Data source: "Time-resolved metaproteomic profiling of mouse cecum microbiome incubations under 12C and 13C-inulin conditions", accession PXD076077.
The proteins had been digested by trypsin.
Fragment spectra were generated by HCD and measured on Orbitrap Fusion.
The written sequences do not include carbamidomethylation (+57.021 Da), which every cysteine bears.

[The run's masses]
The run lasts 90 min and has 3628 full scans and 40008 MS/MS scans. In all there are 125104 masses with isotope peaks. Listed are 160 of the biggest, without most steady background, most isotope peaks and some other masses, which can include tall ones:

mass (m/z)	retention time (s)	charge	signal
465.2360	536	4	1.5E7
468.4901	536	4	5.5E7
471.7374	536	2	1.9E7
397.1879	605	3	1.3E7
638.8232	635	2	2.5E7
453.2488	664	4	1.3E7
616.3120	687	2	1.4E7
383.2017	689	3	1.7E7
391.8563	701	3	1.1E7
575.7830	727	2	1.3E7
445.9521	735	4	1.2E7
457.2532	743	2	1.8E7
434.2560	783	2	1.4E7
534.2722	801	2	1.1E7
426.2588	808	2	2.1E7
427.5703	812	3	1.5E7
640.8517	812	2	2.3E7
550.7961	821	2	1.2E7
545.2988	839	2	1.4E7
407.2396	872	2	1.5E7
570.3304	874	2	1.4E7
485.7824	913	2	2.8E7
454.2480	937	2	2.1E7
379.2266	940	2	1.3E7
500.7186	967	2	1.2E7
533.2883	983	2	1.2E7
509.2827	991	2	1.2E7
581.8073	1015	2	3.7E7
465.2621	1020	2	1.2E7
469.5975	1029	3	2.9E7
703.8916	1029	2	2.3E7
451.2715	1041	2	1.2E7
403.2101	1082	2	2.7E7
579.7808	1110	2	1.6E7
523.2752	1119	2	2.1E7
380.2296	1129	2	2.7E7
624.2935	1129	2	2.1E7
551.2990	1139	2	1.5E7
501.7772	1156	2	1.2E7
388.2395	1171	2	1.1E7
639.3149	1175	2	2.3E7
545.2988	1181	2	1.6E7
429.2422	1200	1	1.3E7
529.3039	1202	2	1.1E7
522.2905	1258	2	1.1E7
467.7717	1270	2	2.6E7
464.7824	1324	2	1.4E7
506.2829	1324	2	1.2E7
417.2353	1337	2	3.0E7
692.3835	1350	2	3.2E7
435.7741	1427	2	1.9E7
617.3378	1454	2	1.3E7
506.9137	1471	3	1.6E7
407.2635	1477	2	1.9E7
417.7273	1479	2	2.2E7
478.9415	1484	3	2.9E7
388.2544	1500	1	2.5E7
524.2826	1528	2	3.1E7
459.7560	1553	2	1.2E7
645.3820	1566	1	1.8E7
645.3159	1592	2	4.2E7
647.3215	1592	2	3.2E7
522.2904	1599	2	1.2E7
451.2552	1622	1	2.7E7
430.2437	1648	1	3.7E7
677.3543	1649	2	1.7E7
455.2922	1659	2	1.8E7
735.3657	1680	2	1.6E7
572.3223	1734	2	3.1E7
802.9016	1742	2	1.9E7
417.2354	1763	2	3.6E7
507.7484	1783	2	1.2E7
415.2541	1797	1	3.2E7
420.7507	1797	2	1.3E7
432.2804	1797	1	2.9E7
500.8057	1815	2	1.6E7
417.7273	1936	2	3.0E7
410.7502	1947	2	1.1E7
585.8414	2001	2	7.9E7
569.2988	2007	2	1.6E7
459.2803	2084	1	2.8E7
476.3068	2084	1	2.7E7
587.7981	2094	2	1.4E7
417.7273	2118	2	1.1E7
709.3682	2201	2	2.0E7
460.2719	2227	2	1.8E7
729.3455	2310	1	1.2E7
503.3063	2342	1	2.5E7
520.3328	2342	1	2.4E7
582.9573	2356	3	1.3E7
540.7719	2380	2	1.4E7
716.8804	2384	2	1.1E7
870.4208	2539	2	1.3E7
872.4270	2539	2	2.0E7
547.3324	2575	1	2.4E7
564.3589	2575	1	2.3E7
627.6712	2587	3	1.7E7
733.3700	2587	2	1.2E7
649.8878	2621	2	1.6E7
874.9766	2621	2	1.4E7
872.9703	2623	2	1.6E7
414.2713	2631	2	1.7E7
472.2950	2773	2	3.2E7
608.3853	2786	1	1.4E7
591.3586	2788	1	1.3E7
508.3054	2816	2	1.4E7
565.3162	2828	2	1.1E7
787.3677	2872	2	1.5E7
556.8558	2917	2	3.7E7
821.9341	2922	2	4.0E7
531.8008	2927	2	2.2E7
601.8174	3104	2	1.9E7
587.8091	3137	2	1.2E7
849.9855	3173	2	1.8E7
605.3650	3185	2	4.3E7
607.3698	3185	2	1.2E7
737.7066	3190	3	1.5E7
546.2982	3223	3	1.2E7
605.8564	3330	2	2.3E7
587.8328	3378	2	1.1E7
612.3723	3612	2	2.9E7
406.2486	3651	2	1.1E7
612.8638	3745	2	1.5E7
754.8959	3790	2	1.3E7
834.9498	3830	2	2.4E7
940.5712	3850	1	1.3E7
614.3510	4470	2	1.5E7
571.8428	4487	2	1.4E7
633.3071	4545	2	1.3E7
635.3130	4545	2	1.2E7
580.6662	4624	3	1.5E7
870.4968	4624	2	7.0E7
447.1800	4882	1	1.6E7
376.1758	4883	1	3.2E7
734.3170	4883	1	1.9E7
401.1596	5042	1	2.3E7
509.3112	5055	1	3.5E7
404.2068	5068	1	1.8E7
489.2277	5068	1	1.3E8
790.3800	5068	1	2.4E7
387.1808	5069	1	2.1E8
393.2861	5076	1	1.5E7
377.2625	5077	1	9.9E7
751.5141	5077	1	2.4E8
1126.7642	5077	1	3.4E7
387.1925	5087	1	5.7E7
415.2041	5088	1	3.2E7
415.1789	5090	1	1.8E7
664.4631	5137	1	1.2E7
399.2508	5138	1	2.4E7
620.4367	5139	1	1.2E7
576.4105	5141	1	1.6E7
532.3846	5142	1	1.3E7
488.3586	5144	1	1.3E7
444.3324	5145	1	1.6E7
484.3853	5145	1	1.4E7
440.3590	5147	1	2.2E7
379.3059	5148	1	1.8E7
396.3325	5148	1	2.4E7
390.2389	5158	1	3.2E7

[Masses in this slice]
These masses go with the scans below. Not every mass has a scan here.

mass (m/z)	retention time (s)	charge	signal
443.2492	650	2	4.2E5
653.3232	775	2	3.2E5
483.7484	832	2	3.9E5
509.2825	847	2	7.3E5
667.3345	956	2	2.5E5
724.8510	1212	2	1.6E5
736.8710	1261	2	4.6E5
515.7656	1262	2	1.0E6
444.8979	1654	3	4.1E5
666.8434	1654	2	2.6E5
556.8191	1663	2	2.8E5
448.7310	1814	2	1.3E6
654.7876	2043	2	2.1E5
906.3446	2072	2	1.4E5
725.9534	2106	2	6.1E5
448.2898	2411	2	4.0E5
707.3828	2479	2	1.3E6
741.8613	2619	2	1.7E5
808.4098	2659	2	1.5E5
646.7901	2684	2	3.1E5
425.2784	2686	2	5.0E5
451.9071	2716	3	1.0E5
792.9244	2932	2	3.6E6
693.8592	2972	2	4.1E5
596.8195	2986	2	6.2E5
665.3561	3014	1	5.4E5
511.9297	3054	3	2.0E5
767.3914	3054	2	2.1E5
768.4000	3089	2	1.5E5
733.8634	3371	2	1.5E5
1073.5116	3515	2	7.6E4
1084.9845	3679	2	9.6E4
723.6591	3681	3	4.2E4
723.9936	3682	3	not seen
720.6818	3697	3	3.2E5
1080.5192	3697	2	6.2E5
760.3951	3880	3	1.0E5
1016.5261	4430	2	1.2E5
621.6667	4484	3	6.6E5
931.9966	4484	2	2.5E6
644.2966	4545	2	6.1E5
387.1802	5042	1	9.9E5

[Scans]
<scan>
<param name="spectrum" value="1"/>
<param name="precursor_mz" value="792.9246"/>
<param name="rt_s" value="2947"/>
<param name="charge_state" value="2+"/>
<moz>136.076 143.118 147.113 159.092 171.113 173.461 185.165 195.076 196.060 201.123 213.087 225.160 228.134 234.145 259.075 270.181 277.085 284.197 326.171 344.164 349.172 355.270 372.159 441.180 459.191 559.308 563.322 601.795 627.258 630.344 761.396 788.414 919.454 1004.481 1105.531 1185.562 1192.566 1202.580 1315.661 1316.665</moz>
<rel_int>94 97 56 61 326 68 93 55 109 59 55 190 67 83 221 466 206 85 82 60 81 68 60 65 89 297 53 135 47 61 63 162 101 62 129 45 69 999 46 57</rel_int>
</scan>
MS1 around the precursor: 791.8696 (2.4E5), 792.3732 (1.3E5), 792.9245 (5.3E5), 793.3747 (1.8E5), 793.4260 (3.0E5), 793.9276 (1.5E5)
Assigned peaks: {"y6": 761.40, "y8 +NE": 1004.48, "y9 +T": 1105.53, "y10 +P": 1202.58, "y10++": 601.80, "y11 +I": 1315.66, "b2 +VA": 171.11, "b3 +V": 270.18, "y10-NH3": 1185.56, "a2": 143.12, "int AVI": 284.20, "y11 iso1": 1316.67}
Peptide candidates: {"VAVIPTNEELAICR": "90%"}
Probably mixed in: EM[Oxidation]ISWMGTAPIDSK/2 at m/z 791.37, with y1 147.11, y2 234.15, b2 277.09, y3 349.17, y5 559.31, y6 630.34, y8 788.41, y9 919.45, y11 1192.57

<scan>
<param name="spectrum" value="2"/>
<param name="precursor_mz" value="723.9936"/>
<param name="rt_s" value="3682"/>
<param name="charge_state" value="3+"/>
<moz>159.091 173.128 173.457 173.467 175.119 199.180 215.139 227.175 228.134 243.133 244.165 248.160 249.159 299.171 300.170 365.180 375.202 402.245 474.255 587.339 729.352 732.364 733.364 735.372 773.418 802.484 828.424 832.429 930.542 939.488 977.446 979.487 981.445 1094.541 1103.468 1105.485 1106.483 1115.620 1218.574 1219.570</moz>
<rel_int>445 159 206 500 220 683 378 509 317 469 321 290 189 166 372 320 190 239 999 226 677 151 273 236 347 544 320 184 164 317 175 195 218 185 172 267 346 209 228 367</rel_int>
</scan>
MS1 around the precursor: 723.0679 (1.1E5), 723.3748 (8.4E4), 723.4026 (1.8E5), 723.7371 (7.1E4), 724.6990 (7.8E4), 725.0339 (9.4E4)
Assigned peaks: {"y1 +R": 175.12, "y4 +IGG": 402.25, "y7 +PDD": 729.35, "y7++": 365.18, "y8 +V": 828.42}
Peptide candidates: {"TEADAEGYEEFVVPDDIGGR selected as M+1": "60%"}

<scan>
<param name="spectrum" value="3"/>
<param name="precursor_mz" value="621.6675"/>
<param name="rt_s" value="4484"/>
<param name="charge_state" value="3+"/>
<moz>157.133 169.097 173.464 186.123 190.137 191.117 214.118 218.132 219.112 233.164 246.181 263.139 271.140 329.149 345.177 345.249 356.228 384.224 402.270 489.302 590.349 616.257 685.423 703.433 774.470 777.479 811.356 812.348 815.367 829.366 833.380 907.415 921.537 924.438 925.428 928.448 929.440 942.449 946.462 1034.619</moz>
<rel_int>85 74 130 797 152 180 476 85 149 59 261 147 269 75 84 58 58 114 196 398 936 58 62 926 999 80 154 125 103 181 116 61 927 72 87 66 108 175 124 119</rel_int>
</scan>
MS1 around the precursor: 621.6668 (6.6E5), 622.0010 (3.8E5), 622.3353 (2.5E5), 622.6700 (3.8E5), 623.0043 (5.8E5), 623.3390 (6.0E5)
Assigned peaks: {"y2 +VK": 246.18, "y3 +V": 345.25, "y4 +G": 402.27, "y5 +S": 489.30, "y6 +T": 590.35, "y7 +L": 703.43, "y8 +A": 774.47, "y9 +F": 921.54, "y10 +L": 1034.62, "b2 +NV": 214.12, "b3 +G": 271.14, "b4 +I": 384.22, "b9": 829.37, "b10 +L": 942.45, "y7-H2O": 685.42, "b9-H2O": 811.36, "b10-H2O": 924.44, "b10-NH3": 925.43, "a2": 186.12, "a4": 356.23, "int FA-CO": 191.12, "int FA": 219.11, "int TSGV": 345.18}
Peptide candidates: {"NVGIGGDDTLFALTSGVVK": "99%"}

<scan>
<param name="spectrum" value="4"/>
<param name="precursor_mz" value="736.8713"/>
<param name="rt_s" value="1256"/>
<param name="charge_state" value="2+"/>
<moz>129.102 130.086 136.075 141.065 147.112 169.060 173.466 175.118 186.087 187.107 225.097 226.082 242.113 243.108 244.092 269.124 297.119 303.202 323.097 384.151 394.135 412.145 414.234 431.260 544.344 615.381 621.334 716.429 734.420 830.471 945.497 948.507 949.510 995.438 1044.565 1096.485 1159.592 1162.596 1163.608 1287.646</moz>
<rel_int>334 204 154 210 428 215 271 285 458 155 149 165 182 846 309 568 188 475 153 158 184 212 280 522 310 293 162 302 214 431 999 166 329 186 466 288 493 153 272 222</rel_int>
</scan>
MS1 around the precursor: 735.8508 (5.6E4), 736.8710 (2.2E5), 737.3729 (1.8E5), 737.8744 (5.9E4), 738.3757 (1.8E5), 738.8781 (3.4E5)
Assigned peaks: {"y1 +K": 147.11, "y3 +GV": 303.20, "y4 +Q": 431.26, "y5 +I": 544.34, "y6 +A": 615.38, "y7 +T": 716.43, "y8 +N": 830.47, "y9 +D": 945.50, "y10 +V": 1044.57, "y11 +D": 1159.59, "y13 +GA": 1287.65, "b2 +AN": 186.09, "b3 +G": 243.11, "y1-H2O": 129.10, "y1-NH3": 130.09, "y4-NH3": 414.23, "b2-NH3": 169.06, "b3-H2O": 225.10, "b3-NH3": 226.08, "b4-NH3": 297.12, "b5-NH3": 412.15, "int GAD": 244.09}
Peptide candidates: {"ANGADVDNTAIQGVK": "99%"}

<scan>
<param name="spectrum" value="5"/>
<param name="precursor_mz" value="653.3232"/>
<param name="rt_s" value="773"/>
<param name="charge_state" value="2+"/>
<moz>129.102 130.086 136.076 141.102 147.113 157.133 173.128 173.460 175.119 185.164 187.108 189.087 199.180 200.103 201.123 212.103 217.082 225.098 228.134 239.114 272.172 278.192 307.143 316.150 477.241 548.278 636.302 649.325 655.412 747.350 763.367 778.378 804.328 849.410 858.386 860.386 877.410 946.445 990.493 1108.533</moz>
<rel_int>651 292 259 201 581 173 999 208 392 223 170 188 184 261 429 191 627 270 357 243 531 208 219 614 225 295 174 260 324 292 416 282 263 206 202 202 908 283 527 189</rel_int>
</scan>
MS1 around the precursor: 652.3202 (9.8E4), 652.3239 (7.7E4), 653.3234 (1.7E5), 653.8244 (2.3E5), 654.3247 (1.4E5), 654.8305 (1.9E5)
Assigned peaks: {"y1 +R": 175.12, "y4 +STN": 477.24, "y5 +A": 548.28, "y6 +T": 649.33, "y7 +N": 763.37, "y8 +N": 877.41, "y9 +L": 990.49, "b2 +TD": 217.08, "b3 +V": 316.15, "y8-NH3": 860.39, "a2": 189.09}
Peptide candidates: {"TDVLNNTASTNR": "99%"}

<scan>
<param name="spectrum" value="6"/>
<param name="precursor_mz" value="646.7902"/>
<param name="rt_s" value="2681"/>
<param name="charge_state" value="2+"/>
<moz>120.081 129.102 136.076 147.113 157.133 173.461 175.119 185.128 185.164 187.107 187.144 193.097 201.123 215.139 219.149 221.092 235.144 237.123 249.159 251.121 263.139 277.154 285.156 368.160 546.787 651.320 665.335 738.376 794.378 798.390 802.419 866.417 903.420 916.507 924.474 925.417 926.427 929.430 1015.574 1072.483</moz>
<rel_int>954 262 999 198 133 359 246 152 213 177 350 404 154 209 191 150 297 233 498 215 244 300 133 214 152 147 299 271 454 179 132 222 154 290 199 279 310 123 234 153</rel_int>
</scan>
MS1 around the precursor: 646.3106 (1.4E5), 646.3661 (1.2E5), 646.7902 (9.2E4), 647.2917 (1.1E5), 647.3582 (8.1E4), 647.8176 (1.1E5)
Assigned peaks: {"y1 +R": 175.12, "y5": 665.34, "y6 +E": 794.38, "y7 +M": 925.42, "y8 +F": 1072.48, "b2 +GY": 221.09, "b3 +F": 368.16, "a2": 193.10, "imm F": 120.08, "imm Y": 136.08, "y7 iso1": 926.43}
Peptide candidates: {"GYFMETFNQR": "99%"}

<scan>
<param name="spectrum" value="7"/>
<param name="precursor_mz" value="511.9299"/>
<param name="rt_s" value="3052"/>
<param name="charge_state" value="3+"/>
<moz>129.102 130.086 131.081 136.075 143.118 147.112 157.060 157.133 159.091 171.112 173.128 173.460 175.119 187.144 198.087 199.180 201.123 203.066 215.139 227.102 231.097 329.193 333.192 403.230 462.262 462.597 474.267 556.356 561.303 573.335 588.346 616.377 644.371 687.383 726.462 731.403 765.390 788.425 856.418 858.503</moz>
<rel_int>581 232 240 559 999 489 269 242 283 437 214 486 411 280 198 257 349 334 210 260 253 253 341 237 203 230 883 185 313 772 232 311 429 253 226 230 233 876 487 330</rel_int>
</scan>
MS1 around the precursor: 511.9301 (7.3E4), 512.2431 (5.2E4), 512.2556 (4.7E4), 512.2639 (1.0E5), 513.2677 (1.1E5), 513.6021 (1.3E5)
Assigned peaks: {"y1 +K": 147.11, "y4 +NAA": 403.23, "y5 +A": 474.27, "y6 +V": 573.34, "y7 +A": 644.37, "y8 +S": 731.40, "y9 +G": 788.43, "b2 +SD": 203.07, "y1-H2O": 129.10, "y1-NH3": 130.09, "y2-NH3": 201.12}
Peptide candidates: {"SDVTETIGSAVANAAK": "99%"}

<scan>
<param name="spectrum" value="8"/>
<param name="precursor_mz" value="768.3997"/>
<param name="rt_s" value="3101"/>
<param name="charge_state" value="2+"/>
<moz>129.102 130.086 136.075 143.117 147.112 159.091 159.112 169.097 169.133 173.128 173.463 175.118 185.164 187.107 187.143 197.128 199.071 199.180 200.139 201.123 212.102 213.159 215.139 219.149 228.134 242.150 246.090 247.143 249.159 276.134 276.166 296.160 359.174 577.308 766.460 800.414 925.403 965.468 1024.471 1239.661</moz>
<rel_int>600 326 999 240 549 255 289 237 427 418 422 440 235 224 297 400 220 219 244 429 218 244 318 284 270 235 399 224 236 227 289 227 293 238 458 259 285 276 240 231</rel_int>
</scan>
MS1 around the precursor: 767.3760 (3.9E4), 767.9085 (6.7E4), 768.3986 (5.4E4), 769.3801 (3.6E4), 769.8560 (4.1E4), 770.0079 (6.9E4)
Assigned peaks: {"y1 +K": 147.11, "y9": 965.47, "b2 +MN": 246.09, "b3 +I": 359.17, "y1-H2O": 129.10, "y1-NH3": 130.09}
Peptide candidates: {"MNILVLNCGSSSLK": "45%", "MNILVINCGSSSLK": "45%"}

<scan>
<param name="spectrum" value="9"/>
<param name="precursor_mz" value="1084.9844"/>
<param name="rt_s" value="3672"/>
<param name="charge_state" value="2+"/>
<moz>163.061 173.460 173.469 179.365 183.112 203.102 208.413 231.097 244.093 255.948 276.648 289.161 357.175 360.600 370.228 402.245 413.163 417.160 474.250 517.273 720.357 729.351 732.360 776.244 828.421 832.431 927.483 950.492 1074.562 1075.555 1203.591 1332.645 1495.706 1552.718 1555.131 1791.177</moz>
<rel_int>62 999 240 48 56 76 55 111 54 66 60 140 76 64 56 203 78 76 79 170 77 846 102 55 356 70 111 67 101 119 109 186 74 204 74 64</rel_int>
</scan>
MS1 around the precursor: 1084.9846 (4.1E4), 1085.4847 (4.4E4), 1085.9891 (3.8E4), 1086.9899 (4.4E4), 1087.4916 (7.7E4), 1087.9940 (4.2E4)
Assigned peaks: {"y3 +GGR": 289.16, "y4 +I": 402.25, "y5 +D": 517.27, "y7 +PD": 729.35, "y8 +V": 828.42, "y9 +V": 927.48, "y10 +F": 1074.56, "y11 +E": 1203.59, "y12 +E": 1332.65, "y13 +Y": 1495.71, "y14 +G": 1552.72, "b2 +TE": 231.10, "b4 +AD": 417.16, "a2": 203.10}
Peptide candidates: {"TEADAEGYEEFVVPDDIGGR": "99%"}

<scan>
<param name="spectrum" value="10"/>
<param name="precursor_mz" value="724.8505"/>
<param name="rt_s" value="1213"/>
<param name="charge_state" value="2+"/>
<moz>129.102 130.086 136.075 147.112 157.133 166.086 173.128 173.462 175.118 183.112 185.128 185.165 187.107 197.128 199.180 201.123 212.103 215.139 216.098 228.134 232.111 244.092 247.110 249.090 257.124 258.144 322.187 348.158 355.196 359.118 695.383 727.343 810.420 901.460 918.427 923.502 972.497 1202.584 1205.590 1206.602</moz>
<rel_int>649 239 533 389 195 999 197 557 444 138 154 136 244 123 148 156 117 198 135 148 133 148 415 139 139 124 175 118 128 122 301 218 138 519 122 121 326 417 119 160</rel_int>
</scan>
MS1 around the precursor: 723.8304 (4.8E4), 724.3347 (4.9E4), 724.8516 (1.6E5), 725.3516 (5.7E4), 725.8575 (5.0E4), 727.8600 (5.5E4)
Assigned peaks: {"y1 +K": 147.11, "y8": 901.46, "y9 +A": 972.50, "y11 +TE": 1202.58, "b2 +VM[Oxidation]": 247.11, "b3 +T": 348.16, "y1-H2O": 129.10, "y1-NH3": 130.09, "b2-CH4SO": 183.11}
Peptide candidates: {"VM[Oxidation]TEAPTQELADK": "90%"}

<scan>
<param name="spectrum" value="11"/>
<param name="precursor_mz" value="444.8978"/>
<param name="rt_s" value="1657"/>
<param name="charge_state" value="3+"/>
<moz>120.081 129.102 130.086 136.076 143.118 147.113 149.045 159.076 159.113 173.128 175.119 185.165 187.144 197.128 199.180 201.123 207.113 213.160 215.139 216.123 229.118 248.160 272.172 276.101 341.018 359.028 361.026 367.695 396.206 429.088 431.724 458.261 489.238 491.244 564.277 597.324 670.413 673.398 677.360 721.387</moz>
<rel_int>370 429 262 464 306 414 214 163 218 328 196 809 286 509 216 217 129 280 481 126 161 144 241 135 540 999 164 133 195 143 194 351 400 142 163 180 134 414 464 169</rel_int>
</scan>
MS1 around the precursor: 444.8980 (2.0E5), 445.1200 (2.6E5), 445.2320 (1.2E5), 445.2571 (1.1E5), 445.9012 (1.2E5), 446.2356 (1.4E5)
Assigned peaks: {"y1 +K": 147.11, "y2 +T": 248.16, "y5 +TFT": 597.32, "y6++ +H": 367.70, "y7++ +G": 396.21, "y8++ +A": 431.72, "y9++ +D": 489.24, "y1-H2O": 129.10, "y1-NH3": 130.09, "a2": 215.14, "imm F": 120.08}
Peptide candidates: {"ELIDAGHTFTTK": "99%"}

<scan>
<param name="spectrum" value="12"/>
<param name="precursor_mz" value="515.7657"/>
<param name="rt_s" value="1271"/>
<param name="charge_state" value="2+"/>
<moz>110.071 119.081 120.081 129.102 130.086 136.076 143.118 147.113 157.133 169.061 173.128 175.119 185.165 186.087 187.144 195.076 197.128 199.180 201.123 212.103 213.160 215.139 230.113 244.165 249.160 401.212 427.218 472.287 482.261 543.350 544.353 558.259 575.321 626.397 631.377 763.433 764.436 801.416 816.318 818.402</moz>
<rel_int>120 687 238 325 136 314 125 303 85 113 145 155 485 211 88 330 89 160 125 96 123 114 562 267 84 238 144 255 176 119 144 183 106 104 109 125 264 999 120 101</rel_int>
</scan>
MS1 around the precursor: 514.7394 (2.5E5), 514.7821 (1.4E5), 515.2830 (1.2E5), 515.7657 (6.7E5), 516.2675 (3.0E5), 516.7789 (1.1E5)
Assigned peaks: {"y1 +K": 147.11, "y2 +P": 244.17, "y5 +SLM": 575.32, "y7 +PE": 801.42, "y7++": 401.21, "b2 +TQ": 230.11, "y1-H2O": 129.10, "y1-NH3": 130.09, "b2-H2O": 212.10, "int PESL": 427.22, "int PESLM": 558.26}
Peptide candidates: {"TQPESLMPK": "95%"}

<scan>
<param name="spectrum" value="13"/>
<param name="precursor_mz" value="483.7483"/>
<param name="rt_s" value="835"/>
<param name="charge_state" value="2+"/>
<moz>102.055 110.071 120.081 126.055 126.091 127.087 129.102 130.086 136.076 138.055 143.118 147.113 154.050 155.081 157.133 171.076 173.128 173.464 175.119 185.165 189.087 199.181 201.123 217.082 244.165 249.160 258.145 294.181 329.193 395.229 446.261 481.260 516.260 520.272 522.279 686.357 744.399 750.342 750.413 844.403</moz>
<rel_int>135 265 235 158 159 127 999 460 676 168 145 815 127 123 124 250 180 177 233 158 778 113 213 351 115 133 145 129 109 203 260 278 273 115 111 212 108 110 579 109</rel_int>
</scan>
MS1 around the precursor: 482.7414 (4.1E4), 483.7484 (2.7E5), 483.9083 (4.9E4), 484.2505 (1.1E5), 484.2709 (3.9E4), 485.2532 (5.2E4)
Assigned peaks: {"y1 +K": 147.11, "y2 +F": 294.18, "y3 +T": 395.23, "y7": 750.41, "b2 +SE": 217.08, "y1-H2O": 129.10, "y1-NH3": 130.09, "a2": 189.09, "imm E": 102.06, "imm F": 120.08}
Peptide candidates: {"SEGAQVTFK": "99%"}

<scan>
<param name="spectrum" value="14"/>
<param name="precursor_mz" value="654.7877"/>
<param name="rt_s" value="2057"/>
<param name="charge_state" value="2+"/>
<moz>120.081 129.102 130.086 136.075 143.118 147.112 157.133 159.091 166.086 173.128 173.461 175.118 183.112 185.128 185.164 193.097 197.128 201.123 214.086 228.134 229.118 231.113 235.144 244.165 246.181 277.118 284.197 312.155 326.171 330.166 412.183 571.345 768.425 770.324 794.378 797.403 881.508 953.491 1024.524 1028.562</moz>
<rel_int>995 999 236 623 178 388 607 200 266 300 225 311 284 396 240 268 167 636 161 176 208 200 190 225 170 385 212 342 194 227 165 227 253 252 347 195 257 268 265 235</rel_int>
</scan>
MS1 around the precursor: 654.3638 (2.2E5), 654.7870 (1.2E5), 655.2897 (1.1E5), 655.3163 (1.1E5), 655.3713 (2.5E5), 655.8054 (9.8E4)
Assigned peaks: {"y1 +R": 175.12, "y6": 794.38, "a2": 193.10, "imm F": 120.08, "imm Y": 136.08}
Peptide candidates: {"GYFM[Oxidation]ETFNQR": "60%"}

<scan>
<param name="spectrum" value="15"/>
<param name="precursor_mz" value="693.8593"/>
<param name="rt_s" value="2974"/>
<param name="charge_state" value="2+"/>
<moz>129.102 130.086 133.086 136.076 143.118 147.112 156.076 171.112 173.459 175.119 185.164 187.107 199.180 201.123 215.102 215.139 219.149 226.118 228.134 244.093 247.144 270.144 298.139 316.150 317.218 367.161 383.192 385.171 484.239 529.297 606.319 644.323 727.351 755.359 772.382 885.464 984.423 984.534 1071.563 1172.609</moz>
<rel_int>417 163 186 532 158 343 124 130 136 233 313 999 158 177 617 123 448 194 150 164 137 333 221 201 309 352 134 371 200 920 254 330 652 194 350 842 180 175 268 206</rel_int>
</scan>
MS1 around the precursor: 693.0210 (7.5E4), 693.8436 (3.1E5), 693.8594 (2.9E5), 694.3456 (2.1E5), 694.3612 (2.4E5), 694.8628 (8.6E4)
Assigned peaks: {"y1 +K": 147.11, "y3 +GL": 317.22, "y5 +PD": 529.30, "y6 +D": 644.32, "y7 +Q": 772.38, "y8 +L": 885.46, "y9 +V": 984.53, "y10 +S": 1071.56, "y11 +T": 1172.61, "b2 +DV": 215.10, "b3 +T": 316.15, "y1-H2O": 129.10, "y1-NH3": 130.09, "y7-NH3": 755.36, "b3-H2O": 298.14, "b4-H2O": 385.17, "b5-H2O": 484.24, "a2": 187.11, "int GL-CO": 143.12, "int GL": 171.11, "int VT": 201.12, "int QD": 244.09, "int PDGL": 383.19}
Peptide candidates: {"DVTSVLQDPDGLK": "99%"}

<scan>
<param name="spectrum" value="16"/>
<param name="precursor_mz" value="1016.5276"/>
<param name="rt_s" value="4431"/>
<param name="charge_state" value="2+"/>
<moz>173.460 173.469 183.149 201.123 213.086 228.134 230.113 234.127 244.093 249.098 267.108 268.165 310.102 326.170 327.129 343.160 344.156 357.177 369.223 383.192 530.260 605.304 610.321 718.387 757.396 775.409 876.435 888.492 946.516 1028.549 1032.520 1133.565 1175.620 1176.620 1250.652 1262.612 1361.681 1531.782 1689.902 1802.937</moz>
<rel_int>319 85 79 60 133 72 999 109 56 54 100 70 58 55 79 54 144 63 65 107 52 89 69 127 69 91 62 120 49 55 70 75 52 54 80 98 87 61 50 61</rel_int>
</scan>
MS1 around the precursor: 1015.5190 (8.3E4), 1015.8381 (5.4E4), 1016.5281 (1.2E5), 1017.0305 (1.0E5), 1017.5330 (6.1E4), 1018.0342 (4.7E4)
Assigned peaks: {"y2 +PN": 230.11, "y3 +N": 344.16, "b2 +EH": 267.11, "b6": 605.30, "b7 +L": 718.39, "b8 +G": 775.41, "b9 +I": 888.49, "b13": 1250.65, "b18": 1802.94, "y2-NH3": 213.09, "y3-NH3": 327.13, "b2-H2O": 249.10, "b8-H2O": 757.40, "b11-H2O": 1028.55, "b12-H2O": 1175.62, "int IN": 228.13, "int PVA": 268.17, "int PID": 326.17, "int DIN": 343.16, "int GPID": 383.19, "b12-H2O iso1": 1176.62}
Peptide candidates: {"EHPVAALGIGTFGPIDINPN": "90%"}

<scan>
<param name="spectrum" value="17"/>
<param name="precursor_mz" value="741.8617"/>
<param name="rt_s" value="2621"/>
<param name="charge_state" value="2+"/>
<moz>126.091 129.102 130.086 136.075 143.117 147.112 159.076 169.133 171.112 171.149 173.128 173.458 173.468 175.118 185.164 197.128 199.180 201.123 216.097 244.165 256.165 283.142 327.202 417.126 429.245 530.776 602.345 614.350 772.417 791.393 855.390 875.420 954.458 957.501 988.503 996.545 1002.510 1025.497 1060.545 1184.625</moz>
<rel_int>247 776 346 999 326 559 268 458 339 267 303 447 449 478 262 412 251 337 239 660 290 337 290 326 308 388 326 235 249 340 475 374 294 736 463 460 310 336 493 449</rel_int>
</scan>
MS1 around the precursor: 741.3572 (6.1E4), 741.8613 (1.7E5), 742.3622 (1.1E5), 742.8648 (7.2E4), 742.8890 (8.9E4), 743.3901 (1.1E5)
Assigned peaks: {"y1 +K": 147.11, "y7": 855.39, "y8 +V": 954.46, "y9 +A": 1025.50, "b2 +LG": 171.11, "y1-H2O": 129.10, "y1-NH3": 130.09, "y7-CH4SO": 791.39, "a2": 143.12, "a3": 244.17, "int GTG": 216.10}
Peptide candidates: {"LGTGEAVAFDM[Oxidation]IDK": "90%"}

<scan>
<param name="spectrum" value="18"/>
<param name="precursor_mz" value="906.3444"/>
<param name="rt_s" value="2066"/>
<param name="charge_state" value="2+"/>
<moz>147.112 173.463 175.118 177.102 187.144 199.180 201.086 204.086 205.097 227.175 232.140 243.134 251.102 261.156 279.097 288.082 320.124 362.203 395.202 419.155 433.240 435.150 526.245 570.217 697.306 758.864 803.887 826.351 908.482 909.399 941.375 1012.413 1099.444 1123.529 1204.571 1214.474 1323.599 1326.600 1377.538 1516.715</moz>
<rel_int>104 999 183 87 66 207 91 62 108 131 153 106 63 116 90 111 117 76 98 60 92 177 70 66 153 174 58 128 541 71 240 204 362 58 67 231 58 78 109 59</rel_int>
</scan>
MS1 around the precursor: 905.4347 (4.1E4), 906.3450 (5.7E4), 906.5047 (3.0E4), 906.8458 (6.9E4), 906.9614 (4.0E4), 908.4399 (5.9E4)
Assigned peaks: {"y1 +R": 175.12, "y2 +G": 232.14, "y3 +Y": 395.20, "y4 +M": 526.25, "y6 +GN": 697.31, "y7 +E": 826.35, "y8 +D": 941.38, "y9 +A": 1012.41, "y10 +S": 1099.44, "y11 +D": 1214.47, "y12 +Y": 1377.54, "b2 +FG": 205.10, "b3 +D": 320.12, "b4 +D": 435.15, "a2": 177.10, "int DY-CO": 251.10, "int DY": 279.10, "int GDD": 288.08}
Peptide candidates: {"FGDDYDSADEGNMYGR": "99%"}

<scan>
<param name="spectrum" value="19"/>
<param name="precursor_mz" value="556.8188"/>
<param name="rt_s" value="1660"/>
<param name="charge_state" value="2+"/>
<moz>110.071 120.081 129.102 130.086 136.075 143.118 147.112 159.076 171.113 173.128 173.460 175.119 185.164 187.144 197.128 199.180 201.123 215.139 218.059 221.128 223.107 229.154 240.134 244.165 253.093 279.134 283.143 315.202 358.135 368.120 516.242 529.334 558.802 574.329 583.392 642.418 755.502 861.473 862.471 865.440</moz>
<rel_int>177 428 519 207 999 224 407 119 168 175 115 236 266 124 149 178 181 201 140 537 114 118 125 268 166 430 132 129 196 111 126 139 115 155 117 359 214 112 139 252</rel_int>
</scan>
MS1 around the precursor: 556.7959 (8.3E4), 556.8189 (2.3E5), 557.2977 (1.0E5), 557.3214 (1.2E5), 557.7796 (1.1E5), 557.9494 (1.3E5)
Assigned peaks: {"y1 +K": 147.11, "y2 +P": 244.17, "y3 +A": 315.20, "y5 +IT": 529.33, "y6 +I": 642.42, "y7 +I": 755.50, "b3 +NDQ": 358.14, "y1-H2O": 129.10, "y1-NH3": 130.09}
Peptide candidates: {"NDQIIITAPK": "99%"}

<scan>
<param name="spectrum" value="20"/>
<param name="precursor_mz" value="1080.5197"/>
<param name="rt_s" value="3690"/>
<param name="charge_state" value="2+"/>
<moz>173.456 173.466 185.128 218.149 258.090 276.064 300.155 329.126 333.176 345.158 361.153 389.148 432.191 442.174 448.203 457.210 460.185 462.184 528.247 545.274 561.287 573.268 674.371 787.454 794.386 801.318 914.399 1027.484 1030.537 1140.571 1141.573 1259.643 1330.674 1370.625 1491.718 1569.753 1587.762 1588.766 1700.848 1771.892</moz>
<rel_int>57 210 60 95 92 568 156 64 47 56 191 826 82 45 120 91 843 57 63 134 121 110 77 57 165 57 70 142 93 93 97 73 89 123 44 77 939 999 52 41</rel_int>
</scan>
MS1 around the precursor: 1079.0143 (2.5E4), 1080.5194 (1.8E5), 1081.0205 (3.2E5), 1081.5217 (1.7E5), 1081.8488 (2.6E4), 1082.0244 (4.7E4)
Assigned peaks: no ion series assigned
Peptide candidates: no confident match

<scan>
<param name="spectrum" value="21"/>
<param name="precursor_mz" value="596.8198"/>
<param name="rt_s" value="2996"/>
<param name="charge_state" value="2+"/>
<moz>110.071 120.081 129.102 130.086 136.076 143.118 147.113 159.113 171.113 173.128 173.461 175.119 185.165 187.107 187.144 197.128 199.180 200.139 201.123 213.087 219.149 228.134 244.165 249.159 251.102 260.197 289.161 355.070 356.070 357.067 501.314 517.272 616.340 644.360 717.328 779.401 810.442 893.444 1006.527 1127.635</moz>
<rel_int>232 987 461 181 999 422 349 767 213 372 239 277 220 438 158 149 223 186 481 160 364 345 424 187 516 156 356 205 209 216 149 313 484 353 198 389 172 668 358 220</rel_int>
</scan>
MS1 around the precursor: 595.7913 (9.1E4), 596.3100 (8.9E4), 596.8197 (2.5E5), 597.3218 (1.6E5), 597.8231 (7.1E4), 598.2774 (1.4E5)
Assigned peaks: {"y1 +R": 175.12, "y2 +N": 289.16, "y4 +LD": 517.27, "y5 +V": 616.34, "y6 +Y": 779.40, "y7 +N": 893.44, "y8 +I": 1006.53, "b2 +SV": 187.11, "a2": 159.11, "imm Y": 136.08}
Peptide candidates: {"SVINYVLDNR": "99%"}

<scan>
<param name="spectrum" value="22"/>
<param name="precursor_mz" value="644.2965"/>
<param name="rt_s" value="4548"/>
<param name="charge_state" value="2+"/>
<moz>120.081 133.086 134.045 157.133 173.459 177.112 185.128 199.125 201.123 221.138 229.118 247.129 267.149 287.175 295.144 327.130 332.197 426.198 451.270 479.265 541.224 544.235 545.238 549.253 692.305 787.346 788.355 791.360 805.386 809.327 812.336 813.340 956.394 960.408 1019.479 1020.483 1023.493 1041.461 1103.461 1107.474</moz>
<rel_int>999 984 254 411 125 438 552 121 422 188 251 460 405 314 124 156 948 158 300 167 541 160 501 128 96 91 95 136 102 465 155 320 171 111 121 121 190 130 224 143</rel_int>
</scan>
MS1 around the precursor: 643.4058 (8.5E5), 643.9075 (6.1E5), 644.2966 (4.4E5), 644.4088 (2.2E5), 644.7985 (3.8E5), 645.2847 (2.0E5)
Assigned peaks: {"y1 +D": 134.05, "y2 +L": 247.13, "y7": 809.33, "y8 +F": 956.39, "y9 +F": 1103.46, "b2 +LA": 185.13, "b3 +F": 332.20, "b4 +F": 479.27, "b7 +PDN": 805.39, "b9 +VD[Cation:Na]": 1041.46, "y2-H2O": 229.12, "b7-NH3": 788.36, "a2": 157.13, "a4": 451.27, "int FF-CO": 267.15, "int FF": 295.14, "int PDN": 327.13, "int PDNV": 426.20, "imm F": 120.08}
Peptide candidates: {"LAFFPDNVDLD, carrying a sodium ion in place of a proton (+21.982 Da) at an undetermined site": "90%"}

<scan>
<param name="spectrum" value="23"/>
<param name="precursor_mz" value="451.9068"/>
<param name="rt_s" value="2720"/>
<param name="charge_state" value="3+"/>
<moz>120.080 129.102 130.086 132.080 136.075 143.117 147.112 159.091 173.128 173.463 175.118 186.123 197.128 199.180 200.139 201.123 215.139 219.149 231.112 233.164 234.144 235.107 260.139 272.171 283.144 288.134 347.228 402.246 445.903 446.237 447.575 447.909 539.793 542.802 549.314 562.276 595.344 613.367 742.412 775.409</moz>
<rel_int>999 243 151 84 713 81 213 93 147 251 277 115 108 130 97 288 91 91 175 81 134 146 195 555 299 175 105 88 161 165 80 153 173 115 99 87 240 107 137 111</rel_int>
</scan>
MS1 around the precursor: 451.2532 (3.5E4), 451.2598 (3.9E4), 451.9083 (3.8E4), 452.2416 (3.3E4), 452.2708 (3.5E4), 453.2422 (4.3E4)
Assigned peaks: {"y1 +R": 175.12, "y3 +LN": 402.25, "y4 +F": 549.31, "y6 +PE": 775.41, "y8++ +FR": 539.79, "b4-NH3": 562.28, "prec-H2O+++": 445.90, "imm F": 120.08, "prec-H2O+++ iso1": 446.24}
Peptide candidates: {"QFFRPEFLNR": "99%"}

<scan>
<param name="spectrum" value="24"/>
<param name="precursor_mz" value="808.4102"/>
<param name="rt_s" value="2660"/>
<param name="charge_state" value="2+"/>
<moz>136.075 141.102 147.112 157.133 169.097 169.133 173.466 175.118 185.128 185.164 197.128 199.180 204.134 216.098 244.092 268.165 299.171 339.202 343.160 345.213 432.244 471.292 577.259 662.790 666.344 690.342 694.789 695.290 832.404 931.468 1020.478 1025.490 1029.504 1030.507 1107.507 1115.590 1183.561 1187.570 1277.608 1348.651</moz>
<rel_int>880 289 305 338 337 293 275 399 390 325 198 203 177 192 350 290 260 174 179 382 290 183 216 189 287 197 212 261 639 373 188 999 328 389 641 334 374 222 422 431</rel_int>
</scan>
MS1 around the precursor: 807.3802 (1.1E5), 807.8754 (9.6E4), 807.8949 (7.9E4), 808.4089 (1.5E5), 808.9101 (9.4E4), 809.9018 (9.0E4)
Assigned peaks: {"y1 +R": 175.12, "y5": 577.26, "y6 +I": 690.34, "y9 +CGL": 1020.48, "y10 +S": 1107.51, "y12 +GI": 1277.61, "y13 +A": 1348.65, "b2 +AP": 169.10, "b3 +V": 268.17, "b4 +A": 339.20, "a2": 141.10}
Peptide candidates: {"APVAGISCGLITEGDR": "99%"}

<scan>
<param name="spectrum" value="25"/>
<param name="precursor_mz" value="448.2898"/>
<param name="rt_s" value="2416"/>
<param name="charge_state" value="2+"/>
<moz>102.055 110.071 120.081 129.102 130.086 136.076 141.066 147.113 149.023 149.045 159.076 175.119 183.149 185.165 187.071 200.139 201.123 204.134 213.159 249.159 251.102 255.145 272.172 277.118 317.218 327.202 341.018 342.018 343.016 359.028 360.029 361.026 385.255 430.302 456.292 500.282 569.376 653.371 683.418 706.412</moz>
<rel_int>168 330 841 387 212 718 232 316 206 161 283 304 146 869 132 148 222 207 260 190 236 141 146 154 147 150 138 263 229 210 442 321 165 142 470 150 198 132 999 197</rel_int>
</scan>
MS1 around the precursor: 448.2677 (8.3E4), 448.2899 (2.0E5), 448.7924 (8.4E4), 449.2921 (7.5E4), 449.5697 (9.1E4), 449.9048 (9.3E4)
Assigned peaks: {"y1 +R": 175.12, "y2 +P": 272.17, "y3 +L": 385.26, "y4 +A": 456.29, "y5 +L": 569.38, "y6 +N": 683.42, "b2 +LV": 213.16, "b3 +N": 327.20, "y2-NH3": 255.15, "a2": 185.17}
Peptide candidates: {"LVNLALPR": "99%"}

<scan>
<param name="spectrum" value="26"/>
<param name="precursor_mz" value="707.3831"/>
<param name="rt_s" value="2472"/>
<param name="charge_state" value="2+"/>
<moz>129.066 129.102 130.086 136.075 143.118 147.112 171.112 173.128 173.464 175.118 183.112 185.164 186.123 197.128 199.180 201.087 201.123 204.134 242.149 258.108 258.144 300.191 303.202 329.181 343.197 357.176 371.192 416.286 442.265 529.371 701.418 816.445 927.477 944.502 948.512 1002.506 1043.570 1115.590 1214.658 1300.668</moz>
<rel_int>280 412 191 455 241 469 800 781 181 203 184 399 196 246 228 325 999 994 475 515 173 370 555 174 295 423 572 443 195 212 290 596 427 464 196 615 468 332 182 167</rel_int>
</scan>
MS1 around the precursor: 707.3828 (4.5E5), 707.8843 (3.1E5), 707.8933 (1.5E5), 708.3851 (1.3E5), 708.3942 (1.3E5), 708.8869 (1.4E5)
Assigned peaks: {"y1 +K": 147.11, "y2 +G": 204.13, "y3 +V": 303.20, "y4 +L": 416.29, "y5 +I": 529.37, "y7 +GD": 701.42, "y8 +D": 816.45, "y9 +Q": 944.50, "y10 +V": 1043.57, "y13 +GAE": 1300.67, "b2 +IG": 171.11, "b3 +A": 242.15, "b4 +E": 371.19, "y1-H2O": 129.10, "y1-NH3": 130.09, "y2-H2O": 186.12, "y9-NH3": 927.48, "a2": 143.12, "a4": 343.20, "int GA": 129.07, "int AE": 201.09, "int GAE": 258.11, "int EVQ": 357.18}
Peptide candidates: {"IGAEVQDGDILVGK": "99%"}
Probably mixed in: TVVIGEAQEELVK/2 at m/z 707.89, with b2 201.12, b3 300.19, y9 1002.51, y10 1115.59, y11 1214.66

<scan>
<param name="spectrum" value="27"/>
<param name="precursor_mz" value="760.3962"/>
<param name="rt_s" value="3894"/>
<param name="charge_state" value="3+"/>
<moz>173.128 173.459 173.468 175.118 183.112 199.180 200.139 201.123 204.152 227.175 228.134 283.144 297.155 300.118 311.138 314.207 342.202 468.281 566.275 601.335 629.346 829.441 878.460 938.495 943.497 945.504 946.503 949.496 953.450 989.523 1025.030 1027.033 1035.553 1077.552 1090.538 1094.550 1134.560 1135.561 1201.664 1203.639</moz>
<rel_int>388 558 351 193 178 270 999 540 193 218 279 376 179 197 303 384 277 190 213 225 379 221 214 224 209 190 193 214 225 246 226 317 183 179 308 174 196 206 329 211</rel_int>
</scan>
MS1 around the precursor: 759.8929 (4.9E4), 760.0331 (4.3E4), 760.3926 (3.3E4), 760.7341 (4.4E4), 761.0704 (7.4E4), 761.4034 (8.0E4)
Assigned peaks: {"y1 +R": 175.12, "y8": 989.52, "y10 +LV": 1201.66, "y10++": 601.34, "y14++": 829.44, "y16++ +DI": 943.50, "y17++ +Y": 1025.03, "b2 +NL": 228.13, "a2": 200.14}
Peptide candidates: {"NLYDIDNQVLVHHIDQALR selected as M+3": "55%", "N[Deamidated]LYDIDNQVLVHHIDQALR selected as M+2": "10%"}

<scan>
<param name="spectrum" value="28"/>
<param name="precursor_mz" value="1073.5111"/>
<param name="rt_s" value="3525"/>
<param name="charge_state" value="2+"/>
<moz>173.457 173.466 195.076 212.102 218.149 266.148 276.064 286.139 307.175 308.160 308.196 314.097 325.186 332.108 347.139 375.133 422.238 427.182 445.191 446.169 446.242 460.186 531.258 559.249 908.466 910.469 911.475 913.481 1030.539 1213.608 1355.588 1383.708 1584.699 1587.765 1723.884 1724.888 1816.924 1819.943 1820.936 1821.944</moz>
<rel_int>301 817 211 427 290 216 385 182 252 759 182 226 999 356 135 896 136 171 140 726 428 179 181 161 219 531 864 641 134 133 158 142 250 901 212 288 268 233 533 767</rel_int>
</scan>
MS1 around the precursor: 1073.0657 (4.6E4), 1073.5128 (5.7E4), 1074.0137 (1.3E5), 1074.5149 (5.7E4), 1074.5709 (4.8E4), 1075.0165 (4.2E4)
Assigned peaks: {"y2 +AK": 218.15, "y9": 1030.54, "y14": 1587.77, "b2 +CD": 276.06, "b3 +V": 375.13, "b4 +A": 446.17, "b5 +L": 559.25, "a3": 347.14, "a5": 531.26, "int DVA": 286.14}
Peptide candidates: {"CDVALPCATQNELLIDDAK": "90%"}

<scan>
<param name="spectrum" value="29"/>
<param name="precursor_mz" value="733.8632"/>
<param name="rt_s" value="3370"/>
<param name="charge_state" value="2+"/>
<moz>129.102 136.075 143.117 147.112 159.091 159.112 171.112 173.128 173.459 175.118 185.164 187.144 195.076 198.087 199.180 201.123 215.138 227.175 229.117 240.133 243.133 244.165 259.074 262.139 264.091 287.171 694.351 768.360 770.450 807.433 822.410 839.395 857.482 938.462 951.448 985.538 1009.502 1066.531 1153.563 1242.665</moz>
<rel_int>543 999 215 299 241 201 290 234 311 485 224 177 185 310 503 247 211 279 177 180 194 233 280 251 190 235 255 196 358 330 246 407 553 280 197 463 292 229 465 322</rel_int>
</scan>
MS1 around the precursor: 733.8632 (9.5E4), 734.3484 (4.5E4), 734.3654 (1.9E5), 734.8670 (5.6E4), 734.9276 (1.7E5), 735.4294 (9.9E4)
Against scan 17, this peptide measures about 16.00 Da lighter. Shared peaks include scan 17's b2 and y1. Shifted by that mass: that scan's y7 to 839.40, y8 to 938.46, y9 to 1009.50.
Assigned peaks: {"y1 +K": 147.11, "y2 +D": 262.14, "y6": 768.36, "y7 +A": 839.40, "y8 +V": 938.46, "y9 +A": 1009.50, "b2 +LG": 171.11, "y1-H2O": 129.10, "a2": 143.12, "a3": 244.17}
Peptide candidates: {"LGTGEAVAFDMIDK": "99%"}

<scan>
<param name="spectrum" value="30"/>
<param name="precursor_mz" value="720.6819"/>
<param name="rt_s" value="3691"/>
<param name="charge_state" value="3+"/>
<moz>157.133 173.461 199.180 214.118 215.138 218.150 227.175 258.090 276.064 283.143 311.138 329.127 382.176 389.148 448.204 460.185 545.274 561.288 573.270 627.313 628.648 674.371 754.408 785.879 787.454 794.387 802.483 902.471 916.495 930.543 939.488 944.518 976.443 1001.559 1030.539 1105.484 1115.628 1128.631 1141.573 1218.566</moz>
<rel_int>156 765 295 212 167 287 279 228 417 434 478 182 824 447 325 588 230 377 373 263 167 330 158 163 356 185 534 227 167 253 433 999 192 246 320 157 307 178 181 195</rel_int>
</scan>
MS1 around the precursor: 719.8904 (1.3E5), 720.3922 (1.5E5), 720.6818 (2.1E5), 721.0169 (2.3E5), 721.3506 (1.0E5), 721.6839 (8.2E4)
Assigned peaks: no ion series assigned
Peptide candidates: none found

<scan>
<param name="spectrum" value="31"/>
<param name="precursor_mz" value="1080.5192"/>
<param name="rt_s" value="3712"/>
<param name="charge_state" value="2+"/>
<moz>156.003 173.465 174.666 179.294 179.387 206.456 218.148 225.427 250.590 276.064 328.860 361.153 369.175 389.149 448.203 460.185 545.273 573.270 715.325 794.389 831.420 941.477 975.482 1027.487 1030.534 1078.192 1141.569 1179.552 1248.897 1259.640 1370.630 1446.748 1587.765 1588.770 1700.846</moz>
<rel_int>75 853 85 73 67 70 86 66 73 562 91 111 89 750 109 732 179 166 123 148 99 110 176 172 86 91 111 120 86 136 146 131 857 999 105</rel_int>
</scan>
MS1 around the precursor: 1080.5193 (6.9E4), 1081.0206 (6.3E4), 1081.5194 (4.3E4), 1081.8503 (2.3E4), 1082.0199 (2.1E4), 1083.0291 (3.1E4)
Assigned peaks: no ion series assigned
Peptide candidates: unknown

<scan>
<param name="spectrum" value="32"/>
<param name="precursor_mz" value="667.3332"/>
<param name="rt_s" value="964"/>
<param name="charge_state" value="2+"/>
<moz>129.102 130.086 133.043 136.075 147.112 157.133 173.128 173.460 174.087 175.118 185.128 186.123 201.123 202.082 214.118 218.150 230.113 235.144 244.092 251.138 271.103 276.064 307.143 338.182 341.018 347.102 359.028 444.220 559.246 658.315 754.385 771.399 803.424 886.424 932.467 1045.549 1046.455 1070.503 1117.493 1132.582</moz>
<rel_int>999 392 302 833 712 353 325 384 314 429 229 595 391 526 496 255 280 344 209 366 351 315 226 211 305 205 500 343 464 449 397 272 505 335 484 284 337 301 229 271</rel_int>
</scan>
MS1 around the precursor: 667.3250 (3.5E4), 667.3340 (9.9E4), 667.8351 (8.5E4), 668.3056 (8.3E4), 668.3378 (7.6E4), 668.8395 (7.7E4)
Assigned peaks: {"y1 +K": 147.11, "y7": 803.42, "y8 +E": 932.47, "y9 +L": 1045.55, "y10 +S": 1132.58, "b2 +NS": 202.08, "y1-H2O": 129.10, "y1-NH3": 130.09, "b3-H2O": 271.10, "a2": 174.09}
Peptide candidates: {"NSSLEAENTQLK": "90%"}

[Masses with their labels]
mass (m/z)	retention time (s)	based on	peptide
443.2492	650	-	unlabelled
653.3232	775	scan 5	TDVLNNTASTNR
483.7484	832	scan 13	SEGAQVTFK
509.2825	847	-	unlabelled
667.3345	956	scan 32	NSSLEAENTQLK
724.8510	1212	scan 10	VM[Oxidation]TEAPTQELADK
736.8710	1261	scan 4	ANGADVDNTAIQGVK
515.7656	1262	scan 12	TQPESLMPK
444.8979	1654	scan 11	ELIDAGHTFTTK
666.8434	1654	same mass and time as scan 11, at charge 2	ELIDAGHTFTTK
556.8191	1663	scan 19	NDQIIITAPK
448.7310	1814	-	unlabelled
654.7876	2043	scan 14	GYFM[Oxidation]ETFNQR (uncertain)
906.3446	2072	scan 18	FGDDYDSADEGNMYGR
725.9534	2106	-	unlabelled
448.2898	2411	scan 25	LVNLALPR
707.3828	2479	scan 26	IGAEVQDGDILVGK
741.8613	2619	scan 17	LGTGEAVAFDM[Oxidation]IDK
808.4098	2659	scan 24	APVAGISCGLITEGDR
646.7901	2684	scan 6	GYFMETFNQR
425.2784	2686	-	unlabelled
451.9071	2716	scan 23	QFFRPEFLNR
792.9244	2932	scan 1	VAVIPTNEELAICR
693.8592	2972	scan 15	DVTSVLQDPDGLK
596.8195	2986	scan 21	SVINYVLDNR
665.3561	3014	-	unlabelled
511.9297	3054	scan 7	SDVTETIGSAVANAAK
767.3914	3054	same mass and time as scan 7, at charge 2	SDVTETIGSAVANAAK
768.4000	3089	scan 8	MNILVLNCGSSSLK (I or L uncertain)
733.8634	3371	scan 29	LGTGEAVAFDMIDK
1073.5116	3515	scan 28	CDVALPCATQNELLIDDAK
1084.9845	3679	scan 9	TEADAEGYEEFVVPDDIGGR
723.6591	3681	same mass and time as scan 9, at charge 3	TEADAEGYEEFVVPDDIGGR
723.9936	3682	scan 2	TEADAEGYEEFVVPDDIGGR selected as M+1 (uncertain)
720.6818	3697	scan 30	unlabelled
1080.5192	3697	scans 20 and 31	unlabelled
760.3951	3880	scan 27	NLYDIDNQVLVHHIDQALR selected as M+3 (uncertain)
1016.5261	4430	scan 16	EHPVAALGIGTFGPIDINPN
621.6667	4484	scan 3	NVGIGGDDTLFALTSGVVK
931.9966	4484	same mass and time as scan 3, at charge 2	NVGIGGDDTLFALTSGVVK
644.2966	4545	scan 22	LAFFPDNVDLD, carrying a sodium ion in place of a proton (+21.982 Da) at an undetermined site
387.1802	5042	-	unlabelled